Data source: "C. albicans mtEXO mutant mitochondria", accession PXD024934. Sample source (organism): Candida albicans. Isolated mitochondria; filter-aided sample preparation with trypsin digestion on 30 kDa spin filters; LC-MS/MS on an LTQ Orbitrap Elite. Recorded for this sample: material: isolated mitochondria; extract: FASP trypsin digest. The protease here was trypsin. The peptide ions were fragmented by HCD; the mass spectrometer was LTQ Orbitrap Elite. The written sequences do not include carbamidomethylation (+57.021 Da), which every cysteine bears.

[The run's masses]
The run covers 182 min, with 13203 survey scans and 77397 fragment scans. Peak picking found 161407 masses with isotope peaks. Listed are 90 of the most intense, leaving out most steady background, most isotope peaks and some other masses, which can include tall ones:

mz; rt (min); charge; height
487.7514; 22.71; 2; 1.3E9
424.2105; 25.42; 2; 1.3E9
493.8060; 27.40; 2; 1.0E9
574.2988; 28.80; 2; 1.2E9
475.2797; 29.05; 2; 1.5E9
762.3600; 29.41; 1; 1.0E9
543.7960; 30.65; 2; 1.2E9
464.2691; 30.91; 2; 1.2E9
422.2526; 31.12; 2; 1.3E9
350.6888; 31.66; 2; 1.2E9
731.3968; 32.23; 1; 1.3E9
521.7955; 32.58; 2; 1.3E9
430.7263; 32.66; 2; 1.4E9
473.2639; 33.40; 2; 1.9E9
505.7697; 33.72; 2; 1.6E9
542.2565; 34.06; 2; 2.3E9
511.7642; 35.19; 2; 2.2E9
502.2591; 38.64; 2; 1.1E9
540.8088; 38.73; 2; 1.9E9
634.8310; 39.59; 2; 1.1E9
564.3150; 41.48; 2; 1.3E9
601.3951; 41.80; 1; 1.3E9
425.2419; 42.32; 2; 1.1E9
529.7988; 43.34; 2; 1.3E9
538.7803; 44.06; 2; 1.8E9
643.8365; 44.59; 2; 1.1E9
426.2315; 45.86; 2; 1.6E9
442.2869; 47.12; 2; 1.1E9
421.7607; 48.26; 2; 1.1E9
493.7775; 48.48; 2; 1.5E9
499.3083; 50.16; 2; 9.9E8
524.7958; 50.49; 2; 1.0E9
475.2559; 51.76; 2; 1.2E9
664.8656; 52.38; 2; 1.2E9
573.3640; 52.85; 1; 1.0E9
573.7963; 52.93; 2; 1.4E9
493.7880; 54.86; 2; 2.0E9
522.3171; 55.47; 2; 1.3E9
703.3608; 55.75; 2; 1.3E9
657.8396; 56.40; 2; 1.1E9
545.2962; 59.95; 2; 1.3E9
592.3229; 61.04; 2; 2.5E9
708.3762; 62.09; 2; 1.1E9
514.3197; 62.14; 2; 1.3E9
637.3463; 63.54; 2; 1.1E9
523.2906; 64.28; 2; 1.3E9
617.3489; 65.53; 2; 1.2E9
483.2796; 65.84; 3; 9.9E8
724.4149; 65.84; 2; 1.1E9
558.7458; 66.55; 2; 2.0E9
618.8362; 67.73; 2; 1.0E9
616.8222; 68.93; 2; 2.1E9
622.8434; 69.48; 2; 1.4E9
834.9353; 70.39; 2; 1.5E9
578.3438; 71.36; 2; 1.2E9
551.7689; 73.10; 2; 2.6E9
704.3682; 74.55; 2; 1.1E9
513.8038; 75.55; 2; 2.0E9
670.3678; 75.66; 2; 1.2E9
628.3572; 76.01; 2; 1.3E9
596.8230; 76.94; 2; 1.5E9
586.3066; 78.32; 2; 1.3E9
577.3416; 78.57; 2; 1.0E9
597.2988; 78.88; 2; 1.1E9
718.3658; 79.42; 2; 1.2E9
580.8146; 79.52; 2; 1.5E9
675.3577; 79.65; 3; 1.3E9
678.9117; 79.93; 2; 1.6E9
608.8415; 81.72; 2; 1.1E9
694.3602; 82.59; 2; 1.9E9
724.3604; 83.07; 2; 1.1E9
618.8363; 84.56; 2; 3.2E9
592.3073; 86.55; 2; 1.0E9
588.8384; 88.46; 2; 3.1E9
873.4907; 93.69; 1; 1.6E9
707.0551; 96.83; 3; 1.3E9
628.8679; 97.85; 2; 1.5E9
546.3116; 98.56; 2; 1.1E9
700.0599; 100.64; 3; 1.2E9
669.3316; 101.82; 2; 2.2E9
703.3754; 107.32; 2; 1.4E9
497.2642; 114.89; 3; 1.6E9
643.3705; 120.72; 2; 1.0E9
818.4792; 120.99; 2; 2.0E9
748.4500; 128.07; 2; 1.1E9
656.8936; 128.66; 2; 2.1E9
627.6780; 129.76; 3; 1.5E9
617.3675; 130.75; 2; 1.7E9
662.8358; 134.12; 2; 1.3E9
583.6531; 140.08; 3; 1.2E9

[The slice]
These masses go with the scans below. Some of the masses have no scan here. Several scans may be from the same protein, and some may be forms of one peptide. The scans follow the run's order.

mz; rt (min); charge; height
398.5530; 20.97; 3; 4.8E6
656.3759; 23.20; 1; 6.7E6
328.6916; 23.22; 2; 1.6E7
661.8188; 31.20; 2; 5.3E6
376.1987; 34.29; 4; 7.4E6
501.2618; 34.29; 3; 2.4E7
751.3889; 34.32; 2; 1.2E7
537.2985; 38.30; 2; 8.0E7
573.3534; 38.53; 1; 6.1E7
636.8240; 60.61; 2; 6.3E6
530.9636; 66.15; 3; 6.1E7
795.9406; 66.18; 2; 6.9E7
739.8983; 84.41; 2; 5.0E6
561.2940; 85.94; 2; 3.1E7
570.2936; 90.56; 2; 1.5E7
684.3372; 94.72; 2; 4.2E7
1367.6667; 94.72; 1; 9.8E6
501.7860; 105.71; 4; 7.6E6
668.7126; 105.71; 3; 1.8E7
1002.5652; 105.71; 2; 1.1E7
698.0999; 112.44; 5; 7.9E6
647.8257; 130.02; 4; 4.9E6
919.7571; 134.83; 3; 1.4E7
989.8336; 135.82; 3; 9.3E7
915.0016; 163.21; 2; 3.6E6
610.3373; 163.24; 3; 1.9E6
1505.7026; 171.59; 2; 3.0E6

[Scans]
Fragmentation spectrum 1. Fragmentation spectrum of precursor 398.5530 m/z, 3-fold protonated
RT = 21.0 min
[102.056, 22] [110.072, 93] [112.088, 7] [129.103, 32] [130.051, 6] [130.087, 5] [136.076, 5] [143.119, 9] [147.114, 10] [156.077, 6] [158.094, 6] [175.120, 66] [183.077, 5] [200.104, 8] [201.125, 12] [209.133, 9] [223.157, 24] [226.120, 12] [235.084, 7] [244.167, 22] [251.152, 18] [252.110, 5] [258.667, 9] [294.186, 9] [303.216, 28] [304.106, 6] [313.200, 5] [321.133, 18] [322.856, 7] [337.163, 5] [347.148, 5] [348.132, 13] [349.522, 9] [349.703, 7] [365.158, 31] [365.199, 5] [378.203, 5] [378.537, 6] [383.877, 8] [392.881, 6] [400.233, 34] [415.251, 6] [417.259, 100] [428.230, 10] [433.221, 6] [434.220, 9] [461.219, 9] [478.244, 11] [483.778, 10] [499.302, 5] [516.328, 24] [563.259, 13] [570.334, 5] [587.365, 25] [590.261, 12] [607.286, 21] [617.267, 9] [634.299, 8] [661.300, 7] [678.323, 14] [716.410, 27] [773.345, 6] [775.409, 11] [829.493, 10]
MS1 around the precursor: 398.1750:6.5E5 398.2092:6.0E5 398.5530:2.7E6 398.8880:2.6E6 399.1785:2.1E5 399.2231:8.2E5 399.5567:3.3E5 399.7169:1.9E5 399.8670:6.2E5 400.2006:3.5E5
Plausible peptides: unassigned

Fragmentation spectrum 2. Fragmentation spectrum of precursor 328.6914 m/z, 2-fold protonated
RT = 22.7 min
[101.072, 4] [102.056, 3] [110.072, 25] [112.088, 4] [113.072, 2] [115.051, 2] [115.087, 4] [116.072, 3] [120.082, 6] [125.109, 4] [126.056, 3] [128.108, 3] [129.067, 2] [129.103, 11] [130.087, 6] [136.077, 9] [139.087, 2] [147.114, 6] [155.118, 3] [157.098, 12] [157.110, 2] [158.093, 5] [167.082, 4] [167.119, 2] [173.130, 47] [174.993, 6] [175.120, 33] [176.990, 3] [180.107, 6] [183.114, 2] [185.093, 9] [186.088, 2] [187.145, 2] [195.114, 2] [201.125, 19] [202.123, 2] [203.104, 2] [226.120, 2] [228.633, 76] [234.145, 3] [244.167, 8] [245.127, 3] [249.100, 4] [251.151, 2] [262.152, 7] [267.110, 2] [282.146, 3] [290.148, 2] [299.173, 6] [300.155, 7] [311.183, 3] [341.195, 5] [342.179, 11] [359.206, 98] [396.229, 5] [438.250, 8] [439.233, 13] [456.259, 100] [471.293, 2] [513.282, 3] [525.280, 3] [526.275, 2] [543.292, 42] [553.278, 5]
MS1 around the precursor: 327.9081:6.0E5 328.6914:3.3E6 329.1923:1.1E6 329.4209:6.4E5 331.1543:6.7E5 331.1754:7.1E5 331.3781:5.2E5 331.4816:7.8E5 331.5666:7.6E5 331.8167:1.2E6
Plausible peptides:
* GGANLPK | 90%
Identified fragments: 115.051 b(2), 129.103 y(1)-18, 130.087 y(1)-17, 147.114 y(1), 158.093 a(3), 186.088 b(3), 244.167 y(2), 471.293 y(4)

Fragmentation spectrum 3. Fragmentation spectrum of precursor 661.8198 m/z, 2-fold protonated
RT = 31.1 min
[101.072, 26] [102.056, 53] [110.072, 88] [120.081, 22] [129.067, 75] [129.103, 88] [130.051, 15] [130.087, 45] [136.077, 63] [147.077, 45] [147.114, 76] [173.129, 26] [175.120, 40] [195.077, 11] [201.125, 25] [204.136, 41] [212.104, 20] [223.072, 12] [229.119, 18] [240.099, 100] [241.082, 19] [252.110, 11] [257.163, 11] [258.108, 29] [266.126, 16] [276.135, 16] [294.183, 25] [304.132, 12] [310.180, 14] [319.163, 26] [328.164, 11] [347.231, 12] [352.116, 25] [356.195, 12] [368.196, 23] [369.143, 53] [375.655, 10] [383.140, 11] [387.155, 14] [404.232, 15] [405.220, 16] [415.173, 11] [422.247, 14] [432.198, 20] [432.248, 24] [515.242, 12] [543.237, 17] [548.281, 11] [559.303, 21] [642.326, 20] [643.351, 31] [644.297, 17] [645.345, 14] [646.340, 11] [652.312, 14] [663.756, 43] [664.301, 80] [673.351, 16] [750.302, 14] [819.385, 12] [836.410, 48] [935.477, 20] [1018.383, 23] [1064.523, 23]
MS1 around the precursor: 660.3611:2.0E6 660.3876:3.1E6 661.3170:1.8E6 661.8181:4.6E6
Plausible peptides:
* EQEVYNHQFK selected as M+1 | 99%
Identified fragments: 101.072 imm(Q), 102.056 a(1), 110.072 imm(H), 120.081 imm(F), 129.103 y(1)-18, 130.087 y(1)-17, 136.077 imm(Y), 147.114 y(1), 201.125 internal EV-28, 229.119 internal EV, 240.099 b(2)-18, 241.082 b(2)-17, 252.110 internal NH, 258.108 b(2), 266.126 internal HQ, 276.135 internal QF, 294.183 y(2), 369.143 b(3)-18, 387.155 b(3), 404.232 y(3)-18, 405.220 y(3)-17, 415.173 internal YNH, 422.247 y(3), 543.237 internal YNHQ, 559.303 y(4), 652.312 precursor-18(2+), 673.351 y(5), 819.385 y(6)-17, 836.410 y(6), 935.477 y(7), 1064.523 y(8)

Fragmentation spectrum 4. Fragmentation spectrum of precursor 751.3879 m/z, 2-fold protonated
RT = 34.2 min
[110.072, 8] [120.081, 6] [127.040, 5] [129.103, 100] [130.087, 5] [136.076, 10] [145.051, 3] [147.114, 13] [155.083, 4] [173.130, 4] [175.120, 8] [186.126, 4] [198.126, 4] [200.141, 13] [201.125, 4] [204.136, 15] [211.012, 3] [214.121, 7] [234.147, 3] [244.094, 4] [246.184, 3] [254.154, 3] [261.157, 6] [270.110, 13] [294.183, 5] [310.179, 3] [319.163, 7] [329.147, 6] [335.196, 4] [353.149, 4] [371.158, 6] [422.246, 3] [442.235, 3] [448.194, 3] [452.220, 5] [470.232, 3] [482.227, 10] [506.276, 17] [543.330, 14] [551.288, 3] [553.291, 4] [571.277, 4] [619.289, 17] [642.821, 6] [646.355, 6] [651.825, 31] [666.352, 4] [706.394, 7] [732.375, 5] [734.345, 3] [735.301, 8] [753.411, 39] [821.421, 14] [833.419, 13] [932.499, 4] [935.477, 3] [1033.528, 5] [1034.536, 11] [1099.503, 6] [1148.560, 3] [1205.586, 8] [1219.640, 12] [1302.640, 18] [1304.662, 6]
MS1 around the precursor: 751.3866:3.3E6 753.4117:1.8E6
Plausible peptides:
* AKPGDTVTIHYDGK | 99%
Identified fragments: 110.072 imm(H), 129.103 y(1)-18, 130.087 y(1)-17, 136.076 imm(Y), 147.114 y(1), 186.126 y(2)-18, 200.141 b(2), 204.136 y(2), 270.110 internal PGD, 319.163 y(3), 371.158 internal PGDT, 452.220 b(5)-17, 482.227 y(4), 571.277 internal PGDTVT, 619.289 y(5), 642.821 y(12)-18(2+), 651.825 y(12)(2+), 732.375 y(6), 833.419 y(7), 932.499 y(8), 1033.528 y(9), 1148.560 y(10), 1205.586 y(11), 1302.640 y(12)

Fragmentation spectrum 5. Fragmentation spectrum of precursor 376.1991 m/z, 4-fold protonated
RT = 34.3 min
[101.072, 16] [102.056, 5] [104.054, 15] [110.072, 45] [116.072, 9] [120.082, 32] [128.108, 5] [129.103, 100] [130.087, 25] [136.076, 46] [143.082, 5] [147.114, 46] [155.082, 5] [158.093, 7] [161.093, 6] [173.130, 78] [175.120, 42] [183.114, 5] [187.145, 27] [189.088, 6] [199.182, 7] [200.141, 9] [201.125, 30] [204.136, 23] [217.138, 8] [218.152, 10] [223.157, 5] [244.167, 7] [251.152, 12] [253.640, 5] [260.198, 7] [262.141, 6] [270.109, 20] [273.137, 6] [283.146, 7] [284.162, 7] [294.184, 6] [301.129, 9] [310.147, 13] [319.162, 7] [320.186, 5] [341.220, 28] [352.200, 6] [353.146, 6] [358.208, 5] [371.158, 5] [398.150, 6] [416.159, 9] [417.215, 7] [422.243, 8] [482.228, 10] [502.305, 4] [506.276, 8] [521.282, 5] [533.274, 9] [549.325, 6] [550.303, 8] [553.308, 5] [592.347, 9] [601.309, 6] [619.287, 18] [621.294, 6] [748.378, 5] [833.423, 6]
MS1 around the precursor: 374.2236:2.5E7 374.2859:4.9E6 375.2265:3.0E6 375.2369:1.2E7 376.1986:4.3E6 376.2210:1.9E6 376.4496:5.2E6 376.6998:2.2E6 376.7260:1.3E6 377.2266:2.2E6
Same neutral mass as scan 4, in a different charge state and at about the same time. Recurring here: scan 4's b(2), y(1), y(2), y(3), y(4), y(5) and y(7).
Plausible peptides:
* AKPGDTVTIHYDGK | 99%
Identified fragments: 110.072 imm(H), 129.103 y(1)-18, 130.087 y(1)-17, 136.076 imm(Y), 147.114 y(1), 183.114 b(2)-17, 200.141 b(2), 204.136 y(2), 270.109 internal PGD, 310.147 y(5)(2+), 319.162 y(3), 352.200 internal TIH, 371.158 internal PGDT, 416.159 internal HYD, 417.215 y(7)(2+), 482.228 y(4), 619.287 y(5), 833.423 y(7)

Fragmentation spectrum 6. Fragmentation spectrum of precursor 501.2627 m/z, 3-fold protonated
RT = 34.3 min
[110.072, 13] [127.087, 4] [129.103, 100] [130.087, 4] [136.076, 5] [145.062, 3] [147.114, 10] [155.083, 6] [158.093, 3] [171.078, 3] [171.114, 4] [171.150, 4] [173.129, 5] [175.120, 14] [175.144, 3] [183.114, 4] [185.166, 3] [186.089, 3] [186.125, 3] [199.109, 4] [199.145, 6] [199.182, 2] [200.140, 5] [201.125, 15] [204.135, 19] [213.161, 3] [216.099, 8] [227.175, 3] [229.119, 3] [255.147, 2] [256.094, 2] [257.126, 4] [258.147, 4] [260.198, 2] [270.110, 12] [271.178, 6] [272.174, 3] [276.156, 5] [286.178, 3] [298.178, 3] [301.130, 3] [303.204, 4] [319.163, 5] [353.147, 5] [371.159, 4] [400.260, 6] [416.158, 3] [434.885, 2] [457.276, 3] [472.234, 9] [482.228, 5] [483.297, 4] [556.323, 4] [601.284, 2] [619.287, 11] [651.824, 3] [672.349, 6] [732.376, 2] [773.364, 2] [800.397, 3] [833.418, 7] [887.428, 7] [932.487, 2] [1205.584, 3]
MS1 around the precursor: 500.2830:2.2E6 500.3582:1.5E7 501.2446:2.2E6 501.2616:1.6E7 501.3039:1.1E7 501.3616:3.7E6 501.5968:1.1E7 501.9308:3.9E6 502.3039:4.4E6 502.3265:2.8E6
The same neutral mass as scan 5, at another charge and at about the same time. The peaks in common include scan 5's b(2), y(1), y(2), y(3), y(4), y(5) and y(7).
Plausible peptides:
* AKPGDTVTIHYDGK | 99%
Identified fragments: 110.072 imm(H), 129.103 y(1)-18, 130.087 y(1)-17, 136.076 imm(Y), 147.114 y(1), 183.114 b(2)-17, 186.125 y(2)-18, 200.140 b(2), 204.135 y(2), 270.110 internal PGD, 319.163 y(3), 371.159 internal PGDT, 416.158 internal HYD, 434.885 y(12)(3+), 482.228 y(4), 619.287 y(5), 651.824 y(12)(2+), 732.376 y(6), 833.418 y(7), 932.487 y(8), 1205.584 y(11)

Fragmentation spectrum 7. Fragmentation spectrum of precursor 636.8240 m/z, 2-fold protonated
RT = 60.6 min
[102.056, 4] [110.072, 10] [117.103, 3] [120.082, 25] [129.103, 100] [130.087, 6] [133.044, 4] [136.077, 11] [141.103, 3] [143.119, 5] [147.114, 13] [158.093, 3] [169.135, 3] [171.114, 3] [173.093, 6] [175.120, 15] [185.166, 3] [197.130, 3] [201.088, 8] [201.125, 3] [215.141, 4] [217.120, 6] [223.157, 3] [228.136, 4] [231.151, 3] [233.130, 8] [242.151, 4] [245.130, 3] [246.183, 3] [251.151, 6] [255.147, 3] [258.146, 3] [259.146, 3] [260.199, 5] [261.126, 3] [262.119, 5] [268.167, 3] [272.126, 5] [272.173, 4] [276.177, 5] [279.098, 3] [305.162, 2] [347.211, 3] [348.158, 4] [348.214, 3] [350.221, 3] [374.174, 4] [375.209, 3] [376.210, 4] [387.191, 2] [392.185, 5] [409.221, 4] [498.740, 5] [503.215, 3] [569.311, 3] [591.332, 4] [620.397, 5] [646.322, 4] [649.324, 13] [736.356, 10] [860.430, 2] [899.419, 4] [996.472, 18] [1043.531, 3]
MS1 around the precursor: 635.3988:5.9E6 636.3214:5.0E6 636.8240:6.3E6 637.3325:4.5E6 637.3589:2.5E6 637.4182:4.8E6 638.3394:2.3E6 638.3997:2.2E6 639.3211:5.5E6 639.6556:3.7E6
Plausible peptides:
* FKPYSPFEEK selected as M+1 | 99%
Identified fragments: 102.056 imm(E), 120.082 imm(F), 129.103 y(1)-18, 130.087 y(1)-17, 136.077 imm(Y), 147.114 y(1), 258.146 y(2)-18, 259.146 b(2)-17, 348.158 internal PYS, 374.174 internal PFE, 387.191 y(3)-18, 503.215 internal PFEE, 649.324 y(5), 736.356 y(6), 899.419 y(7)

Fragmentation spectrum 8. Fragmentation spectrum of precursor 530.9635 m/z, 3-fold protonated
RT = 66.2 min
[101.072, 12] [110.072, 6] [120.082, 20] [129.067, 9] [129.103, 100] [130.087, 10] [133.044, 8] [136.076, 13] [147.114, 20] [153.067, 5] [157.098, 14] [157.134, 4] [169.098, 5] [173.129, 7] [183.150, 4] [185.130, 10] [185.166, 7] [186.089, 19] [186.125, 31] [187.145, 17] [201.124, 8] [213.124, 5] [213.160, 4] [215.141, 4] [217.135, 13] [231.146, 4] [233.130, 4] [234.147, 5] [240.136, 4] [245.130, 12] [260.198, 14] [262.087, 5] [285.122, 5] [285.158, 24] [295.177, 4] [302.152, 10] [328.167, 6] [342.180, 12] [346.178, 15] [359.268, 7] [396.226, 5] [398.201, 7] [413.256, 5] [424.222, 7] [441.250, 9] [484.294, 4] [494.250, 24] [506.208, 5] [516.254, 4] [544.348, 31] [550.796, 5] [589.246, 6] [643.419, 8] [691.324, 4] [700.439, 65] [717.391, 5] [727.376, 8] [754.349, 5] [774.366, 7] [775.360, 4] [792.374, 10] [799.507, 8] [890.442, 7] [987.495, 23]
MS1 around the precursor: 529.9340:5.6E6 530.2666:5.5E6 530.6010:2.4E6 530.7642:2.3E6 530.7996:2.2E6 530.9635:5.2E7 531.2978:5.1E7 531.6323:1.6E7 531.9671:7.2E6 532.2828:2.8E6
Plausible peptides:
* GKPFTCTVGVGQVIK | 99%
Identified fragments: 101.072 imm(Q), 120.082 imm(F), 129.103 y(1)-18, 130.087 y(1)-17, 133.044 imm(C(cam)), 147.114 y(1), 169.098 b(2)-17, 186.125 b(2), 260.198 y(2), 285.158 internal VGQ, 328.167 internal PFT-18, 342.180 internal GVGQ, 346.178 internal PFT, 359.268 y(3), 506.208 internal PFTC, 544.348 y(5), 643.419 y(6), 691.324 b(6), 700.439 y(7), 774.366 b(7)-18, 792.374 b(7), 799.507 y(8)

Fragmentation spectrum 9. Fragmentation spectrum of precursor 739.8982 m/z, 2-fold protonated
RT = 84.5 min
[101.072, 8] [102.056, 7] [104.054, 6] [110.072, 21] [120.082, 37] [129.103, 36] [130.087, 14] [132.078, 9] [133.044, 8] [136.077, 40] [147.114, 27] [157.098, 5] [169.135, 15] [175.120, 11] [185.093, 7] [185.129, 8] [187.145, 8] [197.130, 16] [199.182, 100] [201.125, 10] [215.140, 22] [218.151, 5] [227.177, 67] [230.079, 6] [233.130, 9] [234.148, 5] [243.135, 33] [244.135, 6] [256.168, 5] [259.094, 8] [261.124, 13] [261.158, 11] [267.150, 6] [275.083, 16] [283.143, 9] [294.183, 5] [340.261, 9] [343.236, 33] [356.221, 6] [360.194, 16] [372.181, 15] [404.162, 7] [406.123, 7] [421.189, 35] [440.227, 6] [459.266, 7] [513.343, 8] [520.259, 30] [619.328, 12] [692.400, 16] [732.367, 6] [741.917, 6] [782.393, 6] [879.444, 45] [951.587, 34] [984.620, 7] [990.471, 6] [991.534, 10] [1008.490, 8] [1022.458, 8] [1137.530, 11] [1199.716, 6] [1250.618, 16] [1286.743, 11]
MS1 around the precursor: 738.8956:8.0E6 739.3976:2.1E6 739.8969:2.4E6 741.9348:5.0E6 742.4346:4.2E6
Plausible peptides: unassigned

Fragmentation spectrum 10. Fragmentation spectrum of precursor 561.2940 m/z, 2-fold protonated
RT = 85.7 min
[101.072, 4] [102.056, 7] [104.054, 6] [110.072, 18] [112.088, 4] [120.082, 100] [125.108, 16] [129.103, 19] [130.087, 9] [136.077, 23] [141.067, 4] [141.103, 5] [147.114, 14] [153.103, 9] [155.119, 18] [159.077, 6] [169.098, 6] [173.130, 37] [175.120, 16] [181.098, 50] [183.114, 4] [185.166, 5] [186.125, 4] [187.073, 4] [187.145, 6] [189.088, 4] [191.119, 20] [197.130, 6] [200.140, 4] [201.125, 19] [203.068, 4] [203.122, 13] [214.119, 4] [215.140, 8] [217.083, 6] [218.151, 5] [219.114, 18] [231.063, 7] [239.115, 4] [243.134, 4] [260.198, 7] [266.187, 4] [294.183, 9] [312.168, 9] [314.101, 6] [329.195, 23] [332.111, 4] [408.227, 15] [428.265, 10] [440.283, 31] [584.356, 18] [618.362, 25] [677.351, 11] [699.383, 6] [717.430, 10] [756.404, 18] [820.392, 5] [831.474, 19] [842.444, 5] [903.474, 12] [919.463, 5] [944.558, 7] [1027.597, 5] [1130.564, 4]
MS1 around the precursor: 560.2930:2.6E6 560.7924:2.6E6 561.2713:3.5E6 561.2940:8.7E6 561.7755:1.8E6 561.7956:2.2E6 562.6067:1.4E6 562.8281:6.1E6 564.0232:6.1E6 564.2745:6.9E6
Plausible peptides:
* FAFGDGVVPGR | 99%
Identified fragments: 112.088 imm(R-17), 120.082 imm(F), 175.120 y(1), 191.119 a(2), 219.114 b(2), 312.168 y(3)-17, 329.195 y(3), 428.265 y(4), 584.356 y(6), 699.383 y(7), 756.404 y(8), 903.474 y(9)

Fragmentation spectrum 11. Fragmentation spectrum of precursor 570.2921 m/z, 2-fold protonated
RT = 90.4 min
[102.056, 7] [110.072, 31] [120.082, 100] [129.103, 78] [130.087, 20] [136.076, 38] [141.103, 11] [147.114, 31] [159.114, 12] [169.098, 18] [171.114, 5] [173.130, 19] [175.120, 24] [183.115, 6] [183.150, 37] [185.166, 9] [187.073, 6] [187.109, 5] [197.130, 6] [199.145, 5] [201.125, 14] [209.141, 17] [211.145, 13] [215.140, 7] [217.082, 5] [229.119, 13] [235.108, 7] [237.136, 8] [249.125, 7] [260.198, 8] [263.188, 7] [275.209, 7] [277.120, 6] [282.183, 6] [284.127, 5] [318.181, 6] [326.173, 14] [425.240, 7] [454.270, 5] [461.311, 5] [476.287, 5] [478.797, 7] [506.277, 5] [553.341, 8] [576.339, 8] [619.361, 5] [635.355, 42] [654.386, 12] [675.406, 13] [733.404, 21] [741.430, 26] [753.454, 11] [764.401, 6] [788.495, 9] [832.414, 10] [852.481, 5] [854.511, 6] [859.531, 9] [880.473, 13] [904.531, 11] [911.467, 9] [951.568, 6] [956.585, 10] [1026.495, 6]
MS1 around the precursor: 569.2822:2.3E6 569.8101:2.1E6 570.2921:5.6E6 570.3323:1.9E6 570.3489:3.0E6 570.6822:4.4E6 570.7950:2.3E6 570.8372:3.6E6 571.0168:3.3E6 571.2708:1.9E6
Plausible peptides:
* LDFEPISYR | 99%
Identified fragments: 102.056 imm(E), 120.082 imm(F), 136.076 imm(Y), 175.120 y(1), 201.125 a(2), 229.119 b(2), 318.181 y(5)(2+), 635.355 y(5), 764.401 y(6), 911.467 y(7), 1026.495 y(8)
Likely co-fragmented peptide: SIKPLDVPAIVDSVKK [z=3] - 147.114 y(1), 275.209 y(2), 461.311 y(4), 576.339 y(5), 654.386 b(6), 675.406 y(6), 753.454 b(7), 788.495 y(7), 859.531 y(8), 956.585 y(9)

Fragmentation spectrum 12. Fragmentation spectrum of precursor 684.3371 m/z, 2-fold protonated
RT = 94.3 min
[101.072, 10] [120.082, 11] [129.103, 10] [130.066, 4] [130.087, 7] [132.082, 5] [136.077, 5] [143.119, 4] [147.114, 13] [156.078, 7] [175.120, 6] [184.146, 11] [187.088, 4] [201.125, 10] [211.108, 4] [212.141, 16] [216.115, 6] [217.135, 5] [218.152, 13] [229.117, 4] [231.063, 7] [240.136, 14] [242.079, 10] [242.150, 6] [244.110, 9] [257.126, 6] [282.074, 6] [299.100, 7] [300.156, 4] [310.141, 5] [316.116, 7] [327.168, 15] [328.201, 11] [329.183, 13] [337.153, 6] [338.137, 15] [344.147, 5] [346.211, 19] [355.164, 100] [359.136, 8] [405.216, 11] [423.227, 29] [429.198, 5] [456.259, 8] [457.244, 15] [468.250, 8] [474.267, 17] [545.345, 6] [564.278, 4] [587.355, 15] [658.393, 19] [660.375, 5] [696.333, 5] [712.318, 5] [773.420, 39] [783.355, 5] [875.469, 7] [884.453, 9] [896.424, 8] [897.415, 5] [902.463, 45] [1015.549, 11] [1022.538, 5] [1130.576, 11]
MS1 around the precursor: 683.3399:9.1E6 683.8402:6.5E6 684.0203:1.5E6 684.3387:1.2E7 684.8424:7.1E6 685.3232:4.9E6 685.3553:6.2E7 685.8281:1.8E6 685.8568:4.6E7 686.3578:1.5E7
Plausible peptides:
* GWDISLTNNYGK | 90%
Identified fragments: 129.103 y(1)-18, 130.087 y(1)-17, 136.077 imm(Y), 147.114 y(1), 216.115 a(2), 244.110 b(2), 359.136 b(3), 405.216 y(7)(2+), 696.333 y(6)

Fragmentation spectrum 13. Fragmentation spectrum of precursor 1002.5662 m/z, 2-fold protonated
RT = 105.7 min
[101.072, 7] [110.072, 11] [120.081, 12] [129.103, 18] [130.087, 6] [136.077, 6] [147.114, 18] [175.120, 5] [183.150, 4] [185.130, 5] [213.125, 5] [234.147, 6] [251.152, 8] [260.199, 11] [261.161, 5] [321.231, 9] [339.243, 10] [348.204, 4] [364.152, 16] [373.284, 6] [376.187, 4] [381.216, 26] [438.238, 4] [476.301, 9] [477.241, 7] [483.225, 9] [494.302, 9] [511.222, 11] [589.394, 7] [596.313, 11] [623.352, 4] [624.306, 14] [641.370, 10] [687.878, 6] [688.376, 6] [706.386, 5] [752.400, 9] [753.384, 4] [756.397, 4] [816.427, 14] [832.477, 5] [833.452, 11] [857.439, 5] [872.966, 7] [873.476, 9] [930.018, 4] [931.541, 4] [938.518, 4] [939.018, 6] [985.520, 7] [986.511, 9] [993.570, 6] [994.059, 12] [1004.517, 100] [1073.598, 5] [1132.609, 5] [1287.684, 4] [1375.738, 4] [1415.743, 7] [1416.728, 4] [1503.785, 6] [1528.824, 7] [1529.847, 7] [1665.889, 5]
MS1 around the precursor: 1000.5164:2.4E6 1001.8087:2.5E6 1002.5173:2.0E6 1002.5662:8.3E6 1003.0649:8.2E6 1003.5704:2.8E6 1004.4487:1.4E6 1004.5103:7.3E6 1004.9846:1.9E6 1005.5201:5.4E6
Plausible peptides:
* KPIHLQDVSNLEEQLLK | 99%
Identified fragments: 101.072 imm(Q), 110.072 imm(H), 129.103 y(1)-18, 130.087 y(1)-17, 147.114 y(1), 260.199 y(2), 321.231 b(3)-18, 339.243 b(3), 348.204 internal PIH, 373.284 y(3), 476.301 b(4), 589.394 b(5), 623.352 b(11)(2+), 687.878 b(12)(2+), 688.376 b(12)(2+)+i, 752.400 b(13)(2+), 756.397 y(13)-17(2+), 816.427 b(14)(2+), 832.477 b(7), 833.452 y(14)(2+), 872.966 b(15)(2+), 930.018 y(16)-17(2+), 931.541 b(8), 938.518 y(16)(2+), 939.018 y(16)(2+)+i, 993.570 precursor-18(2+), 994.059 precursor-17(2+), 1073.598 y(9), 1132.609 b(10), 1287.684 y(11), 1415.743 y(12), 1503.785 b(13), 1528.824 y(13), 1665.889 y(14)

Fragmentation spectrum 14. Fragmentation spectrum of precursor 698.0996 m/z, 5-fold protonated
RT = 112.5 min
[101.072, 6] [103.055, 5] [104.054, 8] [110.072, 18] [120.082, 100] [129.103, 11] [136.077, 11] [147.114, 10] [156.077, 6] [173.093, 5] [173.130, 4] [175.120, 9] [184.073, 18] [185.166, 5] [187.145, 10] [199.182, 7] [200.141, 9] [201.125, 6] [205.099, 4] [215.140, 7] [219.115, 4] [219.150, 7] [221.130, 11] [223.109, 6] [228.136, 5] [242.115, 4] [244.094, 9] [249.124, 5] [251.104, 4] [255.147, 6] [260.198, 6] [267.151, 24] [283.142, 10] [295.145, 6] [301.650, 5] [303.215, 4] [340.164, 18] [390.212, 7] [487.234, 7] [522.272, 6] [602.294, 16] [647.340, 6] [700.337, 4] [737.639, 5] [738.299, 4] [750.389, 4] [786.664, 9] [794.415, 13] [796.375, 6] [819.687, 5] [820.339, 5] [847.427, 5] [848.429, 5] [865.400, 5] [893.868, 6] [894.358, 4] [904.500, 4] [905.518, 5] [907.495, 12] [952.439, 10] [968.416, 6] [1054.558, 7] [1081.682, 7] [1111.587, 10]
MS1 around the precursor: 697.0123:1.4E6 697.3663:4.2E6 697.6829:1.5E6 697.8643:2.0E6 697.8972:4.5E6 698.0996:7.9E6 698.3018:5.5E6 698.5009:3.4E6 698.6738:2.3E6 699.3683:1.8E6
Plausible peptides:
* FFGDDQTAFVFTADHGMSDFGSHGDGHPDNTR selected as M+1 | 90%
Identified fragments: 101.072 imm(Q), 104.054 imm(M), 110.072 imm(H), 120.082 imm(F), 173.093 internal TA, 175.120 y(1), 205.099 internal FG, 219.115 internal AF, 221.130 internal FT-28, 244.094 internal DQ, 249.124 internal FT, 267.151 a(2), 295.145 b(2), 301.650 y(5)(2+), 390.212 y(3), 487.234 y(4)-18, 602.294 y(5), 737.639 y(21)(3+), 786.664 y(22)(3+), 796.375 y(7), 819.687 y(23)(3+), 893.868 y(17)(2+), 968.416 y(9)

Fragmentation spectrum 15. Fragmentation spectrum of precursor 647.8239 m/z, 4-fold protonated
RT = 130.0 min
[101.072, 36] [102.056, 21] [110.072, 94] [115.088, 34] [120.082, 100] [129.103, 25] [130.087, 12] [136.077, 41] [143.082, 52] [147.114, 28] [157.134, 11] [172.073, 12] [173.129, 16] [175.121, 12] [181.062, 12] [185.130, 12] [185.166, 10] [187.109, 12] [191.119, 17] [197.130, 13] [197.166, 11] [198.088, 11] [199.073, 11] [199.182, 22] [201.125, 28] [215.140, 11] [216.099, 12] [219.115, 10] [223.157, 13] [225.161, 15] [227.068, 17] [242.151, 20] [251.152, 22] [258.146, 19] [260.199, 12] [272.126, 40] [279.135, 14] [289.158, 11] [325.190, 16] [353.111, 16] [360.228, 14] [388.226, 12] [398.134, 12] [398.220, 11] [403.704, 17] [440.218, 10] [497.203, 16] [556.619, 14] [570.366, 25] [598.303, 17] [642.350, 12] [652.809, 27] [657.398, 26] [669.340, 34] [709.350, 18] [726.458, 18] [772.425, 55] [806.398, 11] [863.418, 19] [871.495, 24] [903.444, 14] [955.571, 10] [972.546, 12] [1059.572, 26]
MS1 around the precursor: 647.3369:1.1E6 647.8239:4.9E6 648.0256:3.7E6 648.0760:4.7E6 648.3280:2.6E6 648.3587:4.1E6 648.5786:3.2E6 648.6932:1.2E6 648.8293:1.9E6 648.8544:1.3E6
Plausible peptides:
* QDGNVFFLHLLGPDTAGHAYRPY | 90%
Identified fragments: 101.072 a(1), 110.072 imm(H), 120.082 imm(F), 136.077 imm(Y), 216.099 a(2), 227.068 b(2)-17, 279.135 y(2), 398.134 b(4)-17, 398.220 internal FLH, 403.704 y(6)(2+), 497.203 b(5)-17, 556.619 y(15)(3+), 598.303 y(4), 652.809 y(12)(2+), 669.340 y(5), 709.350 y(13)(2+), 806.398 y(6), 863.418 y(7), 903.444 b(8)-18

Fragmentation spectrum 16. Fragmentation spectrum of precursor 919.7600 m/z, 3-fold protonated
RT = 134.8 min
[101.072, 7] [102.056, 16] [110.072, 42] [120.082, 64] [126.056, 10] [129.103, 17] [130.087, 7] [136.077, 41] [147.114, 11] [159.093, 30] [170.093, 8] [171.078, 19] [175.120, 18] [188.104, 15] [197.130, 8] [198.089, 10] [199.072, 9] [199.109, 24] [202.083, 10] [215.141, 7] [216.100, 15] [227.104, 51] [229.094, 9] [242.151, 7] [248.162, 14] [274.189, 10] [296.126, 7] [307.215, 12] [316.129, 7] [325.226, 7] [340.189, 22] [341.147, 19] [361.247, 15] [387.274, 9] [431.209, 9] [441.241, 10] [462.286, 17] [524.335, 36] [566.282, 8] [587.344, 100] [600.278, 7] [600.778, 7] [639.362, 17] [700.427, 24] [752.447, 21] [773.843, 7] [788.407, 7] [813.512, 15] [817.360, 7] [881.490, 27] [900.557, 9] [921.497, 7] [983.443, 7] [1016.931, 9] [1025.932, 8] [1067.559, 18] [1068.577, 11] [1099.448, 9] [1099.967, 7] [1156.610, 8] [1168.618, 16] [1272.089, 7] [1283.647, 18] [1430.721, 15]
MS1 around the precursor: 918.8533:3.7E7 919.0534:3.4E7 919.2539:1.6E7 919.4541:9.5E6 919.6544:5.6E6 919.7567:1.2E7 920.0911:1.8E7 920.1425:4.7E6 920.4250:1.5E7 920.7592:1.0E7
Plausible peptides:
* QSPENSGFESTYFDTWELDHLVR | 99%
Identified fragments: 101.072 a(1), 102.056 imm(E), 110.072 imm(H), 120.082 imm(F), 136.077 imm(Y), 159.093 imm(W), 175.120 y(1), 188.104 a(2), 198.089 b(2)-18, 199.072 b(2)-17, 199.109 internal PE-28, 202.083 internal NS, 216.100 b(2), 227.104 internal PE, 274.189 y(2), 296.126 b(3)-17, 316.129 internal WE, 341.147 internal PEN, 387.274 y(3), 524.335 y(4), 639.362 y(5), 752.447 y(6), 881.490 y(7), 1168.618 y(9), 1283.647 y(10), 1430.721 y(11)

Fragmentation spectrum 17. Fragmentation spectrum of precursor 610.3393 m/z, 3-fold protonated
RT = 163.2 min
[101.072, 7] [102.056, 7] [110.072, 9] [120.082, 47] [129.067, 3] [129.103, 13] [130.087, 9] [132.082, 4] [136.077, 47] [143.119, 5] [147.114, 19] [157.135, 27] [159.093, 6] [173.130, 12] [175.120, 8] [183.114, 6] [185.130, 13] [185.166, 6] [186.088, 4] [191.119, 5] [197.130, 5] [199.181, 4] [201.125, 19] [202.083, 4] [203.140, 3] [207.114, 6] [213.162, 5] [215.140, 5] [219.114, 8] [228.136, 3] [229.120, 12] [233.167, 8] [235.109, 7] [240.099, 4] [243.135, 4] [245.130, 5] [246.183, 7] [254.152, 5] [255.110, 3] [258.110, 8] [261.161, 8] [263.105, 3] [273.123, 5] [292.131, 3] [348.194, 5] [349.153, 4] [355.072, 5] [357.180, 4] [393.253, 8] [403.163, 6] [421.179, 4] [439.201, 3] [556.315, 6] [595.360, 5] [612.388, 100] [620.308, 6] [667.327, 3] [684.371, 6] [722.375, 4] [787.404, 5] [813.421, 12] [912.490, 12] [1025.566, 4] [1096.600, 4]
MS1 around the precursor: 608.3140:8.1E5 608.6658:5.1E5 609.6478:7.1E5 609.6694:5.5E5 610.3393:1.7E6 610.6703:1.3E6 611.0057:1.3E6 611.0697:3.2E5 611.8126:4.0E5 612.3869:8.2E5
Plausible peptides:
* ALYANSLAIVEQYFVK | 99%
Identified fragments: 101.072 imm(Q), 102.056 imm(E), 120.082 imm(F), 129.103 y(1)-18, 130.087 y(1)-17, 136.077 imm(Y), 147.114 y(1), 157.135 a(2), 185.130 b(2), 197.130 y(3)(2+), 246.183 y(2), 255.110 internal ANS-18, 273.123 internal ANS, 348.194 b(3), 349.153 internal YAN, 357.180 internal VEQ, 393.253 y(3), 439.201 internal QYF, 556.315 y(4), 620.308 b(6), 684.371 y(5), 787.404 b(8)-17, 813.421 y(6), 912.490 y(7), 1025.566 y(8), 1096.600 y(9)

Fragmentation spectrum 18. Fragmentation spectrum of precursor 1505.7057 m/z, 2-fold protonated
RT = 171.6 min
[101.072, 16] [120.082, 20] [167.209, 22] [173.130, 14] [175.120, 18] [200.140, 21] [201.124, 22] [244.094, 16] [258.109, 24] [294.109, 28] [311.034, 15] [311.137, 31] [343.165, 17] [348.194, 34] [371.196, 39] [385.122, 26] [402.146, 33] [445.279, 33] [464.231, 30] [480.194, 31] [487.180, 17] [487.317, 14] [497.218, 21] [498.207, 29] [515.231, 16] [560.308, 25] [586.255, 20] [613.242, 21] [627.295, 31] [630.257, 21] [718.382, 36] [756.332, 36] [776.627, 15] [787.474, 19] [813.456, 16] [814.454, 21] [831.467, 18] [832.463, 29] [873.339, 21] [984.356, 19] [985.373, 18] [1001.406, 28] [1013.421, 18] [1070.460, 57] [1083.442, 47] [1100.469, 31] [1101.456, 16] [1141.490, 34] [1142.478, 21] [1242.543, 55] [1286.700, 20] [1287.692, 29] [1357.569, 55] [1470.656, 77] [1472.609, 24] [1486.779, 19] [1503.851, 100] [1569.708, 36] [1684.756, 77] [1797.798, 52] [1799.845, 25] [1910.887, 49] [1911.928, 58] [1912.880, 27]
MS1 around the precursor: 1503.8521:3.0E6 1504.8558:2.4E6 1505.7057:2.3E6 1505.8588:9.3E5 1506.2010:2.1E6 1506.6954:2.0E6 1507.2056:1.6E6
Plausible peptides: not identified

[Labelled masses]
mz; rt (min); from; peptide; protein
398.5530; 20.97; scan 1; unassigned; -
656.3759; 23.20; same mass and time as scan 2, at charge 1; GGANLPK; RBP1
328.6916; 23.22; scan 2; GGANLPK; RBP1
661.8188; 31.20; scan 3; EQEVYNHQFK selected as M+1; MCD4
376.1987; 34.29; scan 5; AKPGDTVTIHYDGK; RBP1
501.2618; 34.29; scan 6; AKPGDTVTIHYDGK; RBP1
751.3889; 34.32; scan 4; AKPGDTVTIHYDGK; RBP1
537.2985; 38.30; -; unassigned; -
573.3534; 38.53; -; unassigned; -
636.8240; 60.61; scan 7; FKPYSPFEEK selected as M+1; MCD4
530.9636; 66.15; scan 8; GKPFTCTVGVGQVIK; RBP1
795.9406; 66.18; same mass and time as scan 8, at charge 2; GKPFTCTVGVGQVIK; RBP1
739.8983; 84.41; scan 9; unassigned; -
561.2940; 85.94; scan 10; FAFGDGVVPGR; MCD4
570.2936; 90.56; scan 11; LDFEPISYR; MCD4
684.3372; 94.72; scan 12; GWDISLTNNYGK; RBP1
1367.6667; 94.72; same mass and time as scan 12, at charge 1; GWDISLTNNYGK; RBP1
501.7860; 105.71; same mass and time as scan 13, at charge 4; KPIHLQDVSNLEEQLLK; MCD4
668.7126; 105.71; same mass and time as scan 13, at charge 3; KPIHLQDVSNLEEQLLK; MCD4
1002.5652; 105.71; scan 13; KPIHLQDVSNLEEQLLK; MCD4
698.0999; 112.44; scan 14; FFGDDQTAFVFTADHGMSDFGSHGDGHPDNTR selected as M+1; MCD4
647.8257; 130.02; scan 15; QDGNVFFLHLLGPDTAGHAYRPY; MCD4
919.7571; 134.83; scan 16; QSPENSGFESTYFDTWELDHLVR; MCD4
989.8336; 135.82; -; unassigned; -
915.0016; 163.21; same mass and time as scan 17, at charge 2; ALYANSLAIVEQYFVK; MCD4
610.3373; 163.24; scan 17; ALYANSLAIVEQYFVK; MCD4
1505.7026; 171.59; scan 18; unassigned; -

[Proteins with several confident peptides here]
- Scans 2, 4, 5, 6, 8 and 12: 4 peptides of FK506-binding protein 1 (RBP1, P28870). These scans cover residues 20-33 and 47-80 of its 124 residues.
- Scans 3, 7, 10, 11, 13, 14, 15, 16 and 17: 9 peptides of GPI ethanolamine phosphate transferase 1 (MCD4, Q5A3M6). These scans cover residues 154-164, 211-233, 258-289, 301-340, 383-418 and 956-964 of its 971 residues.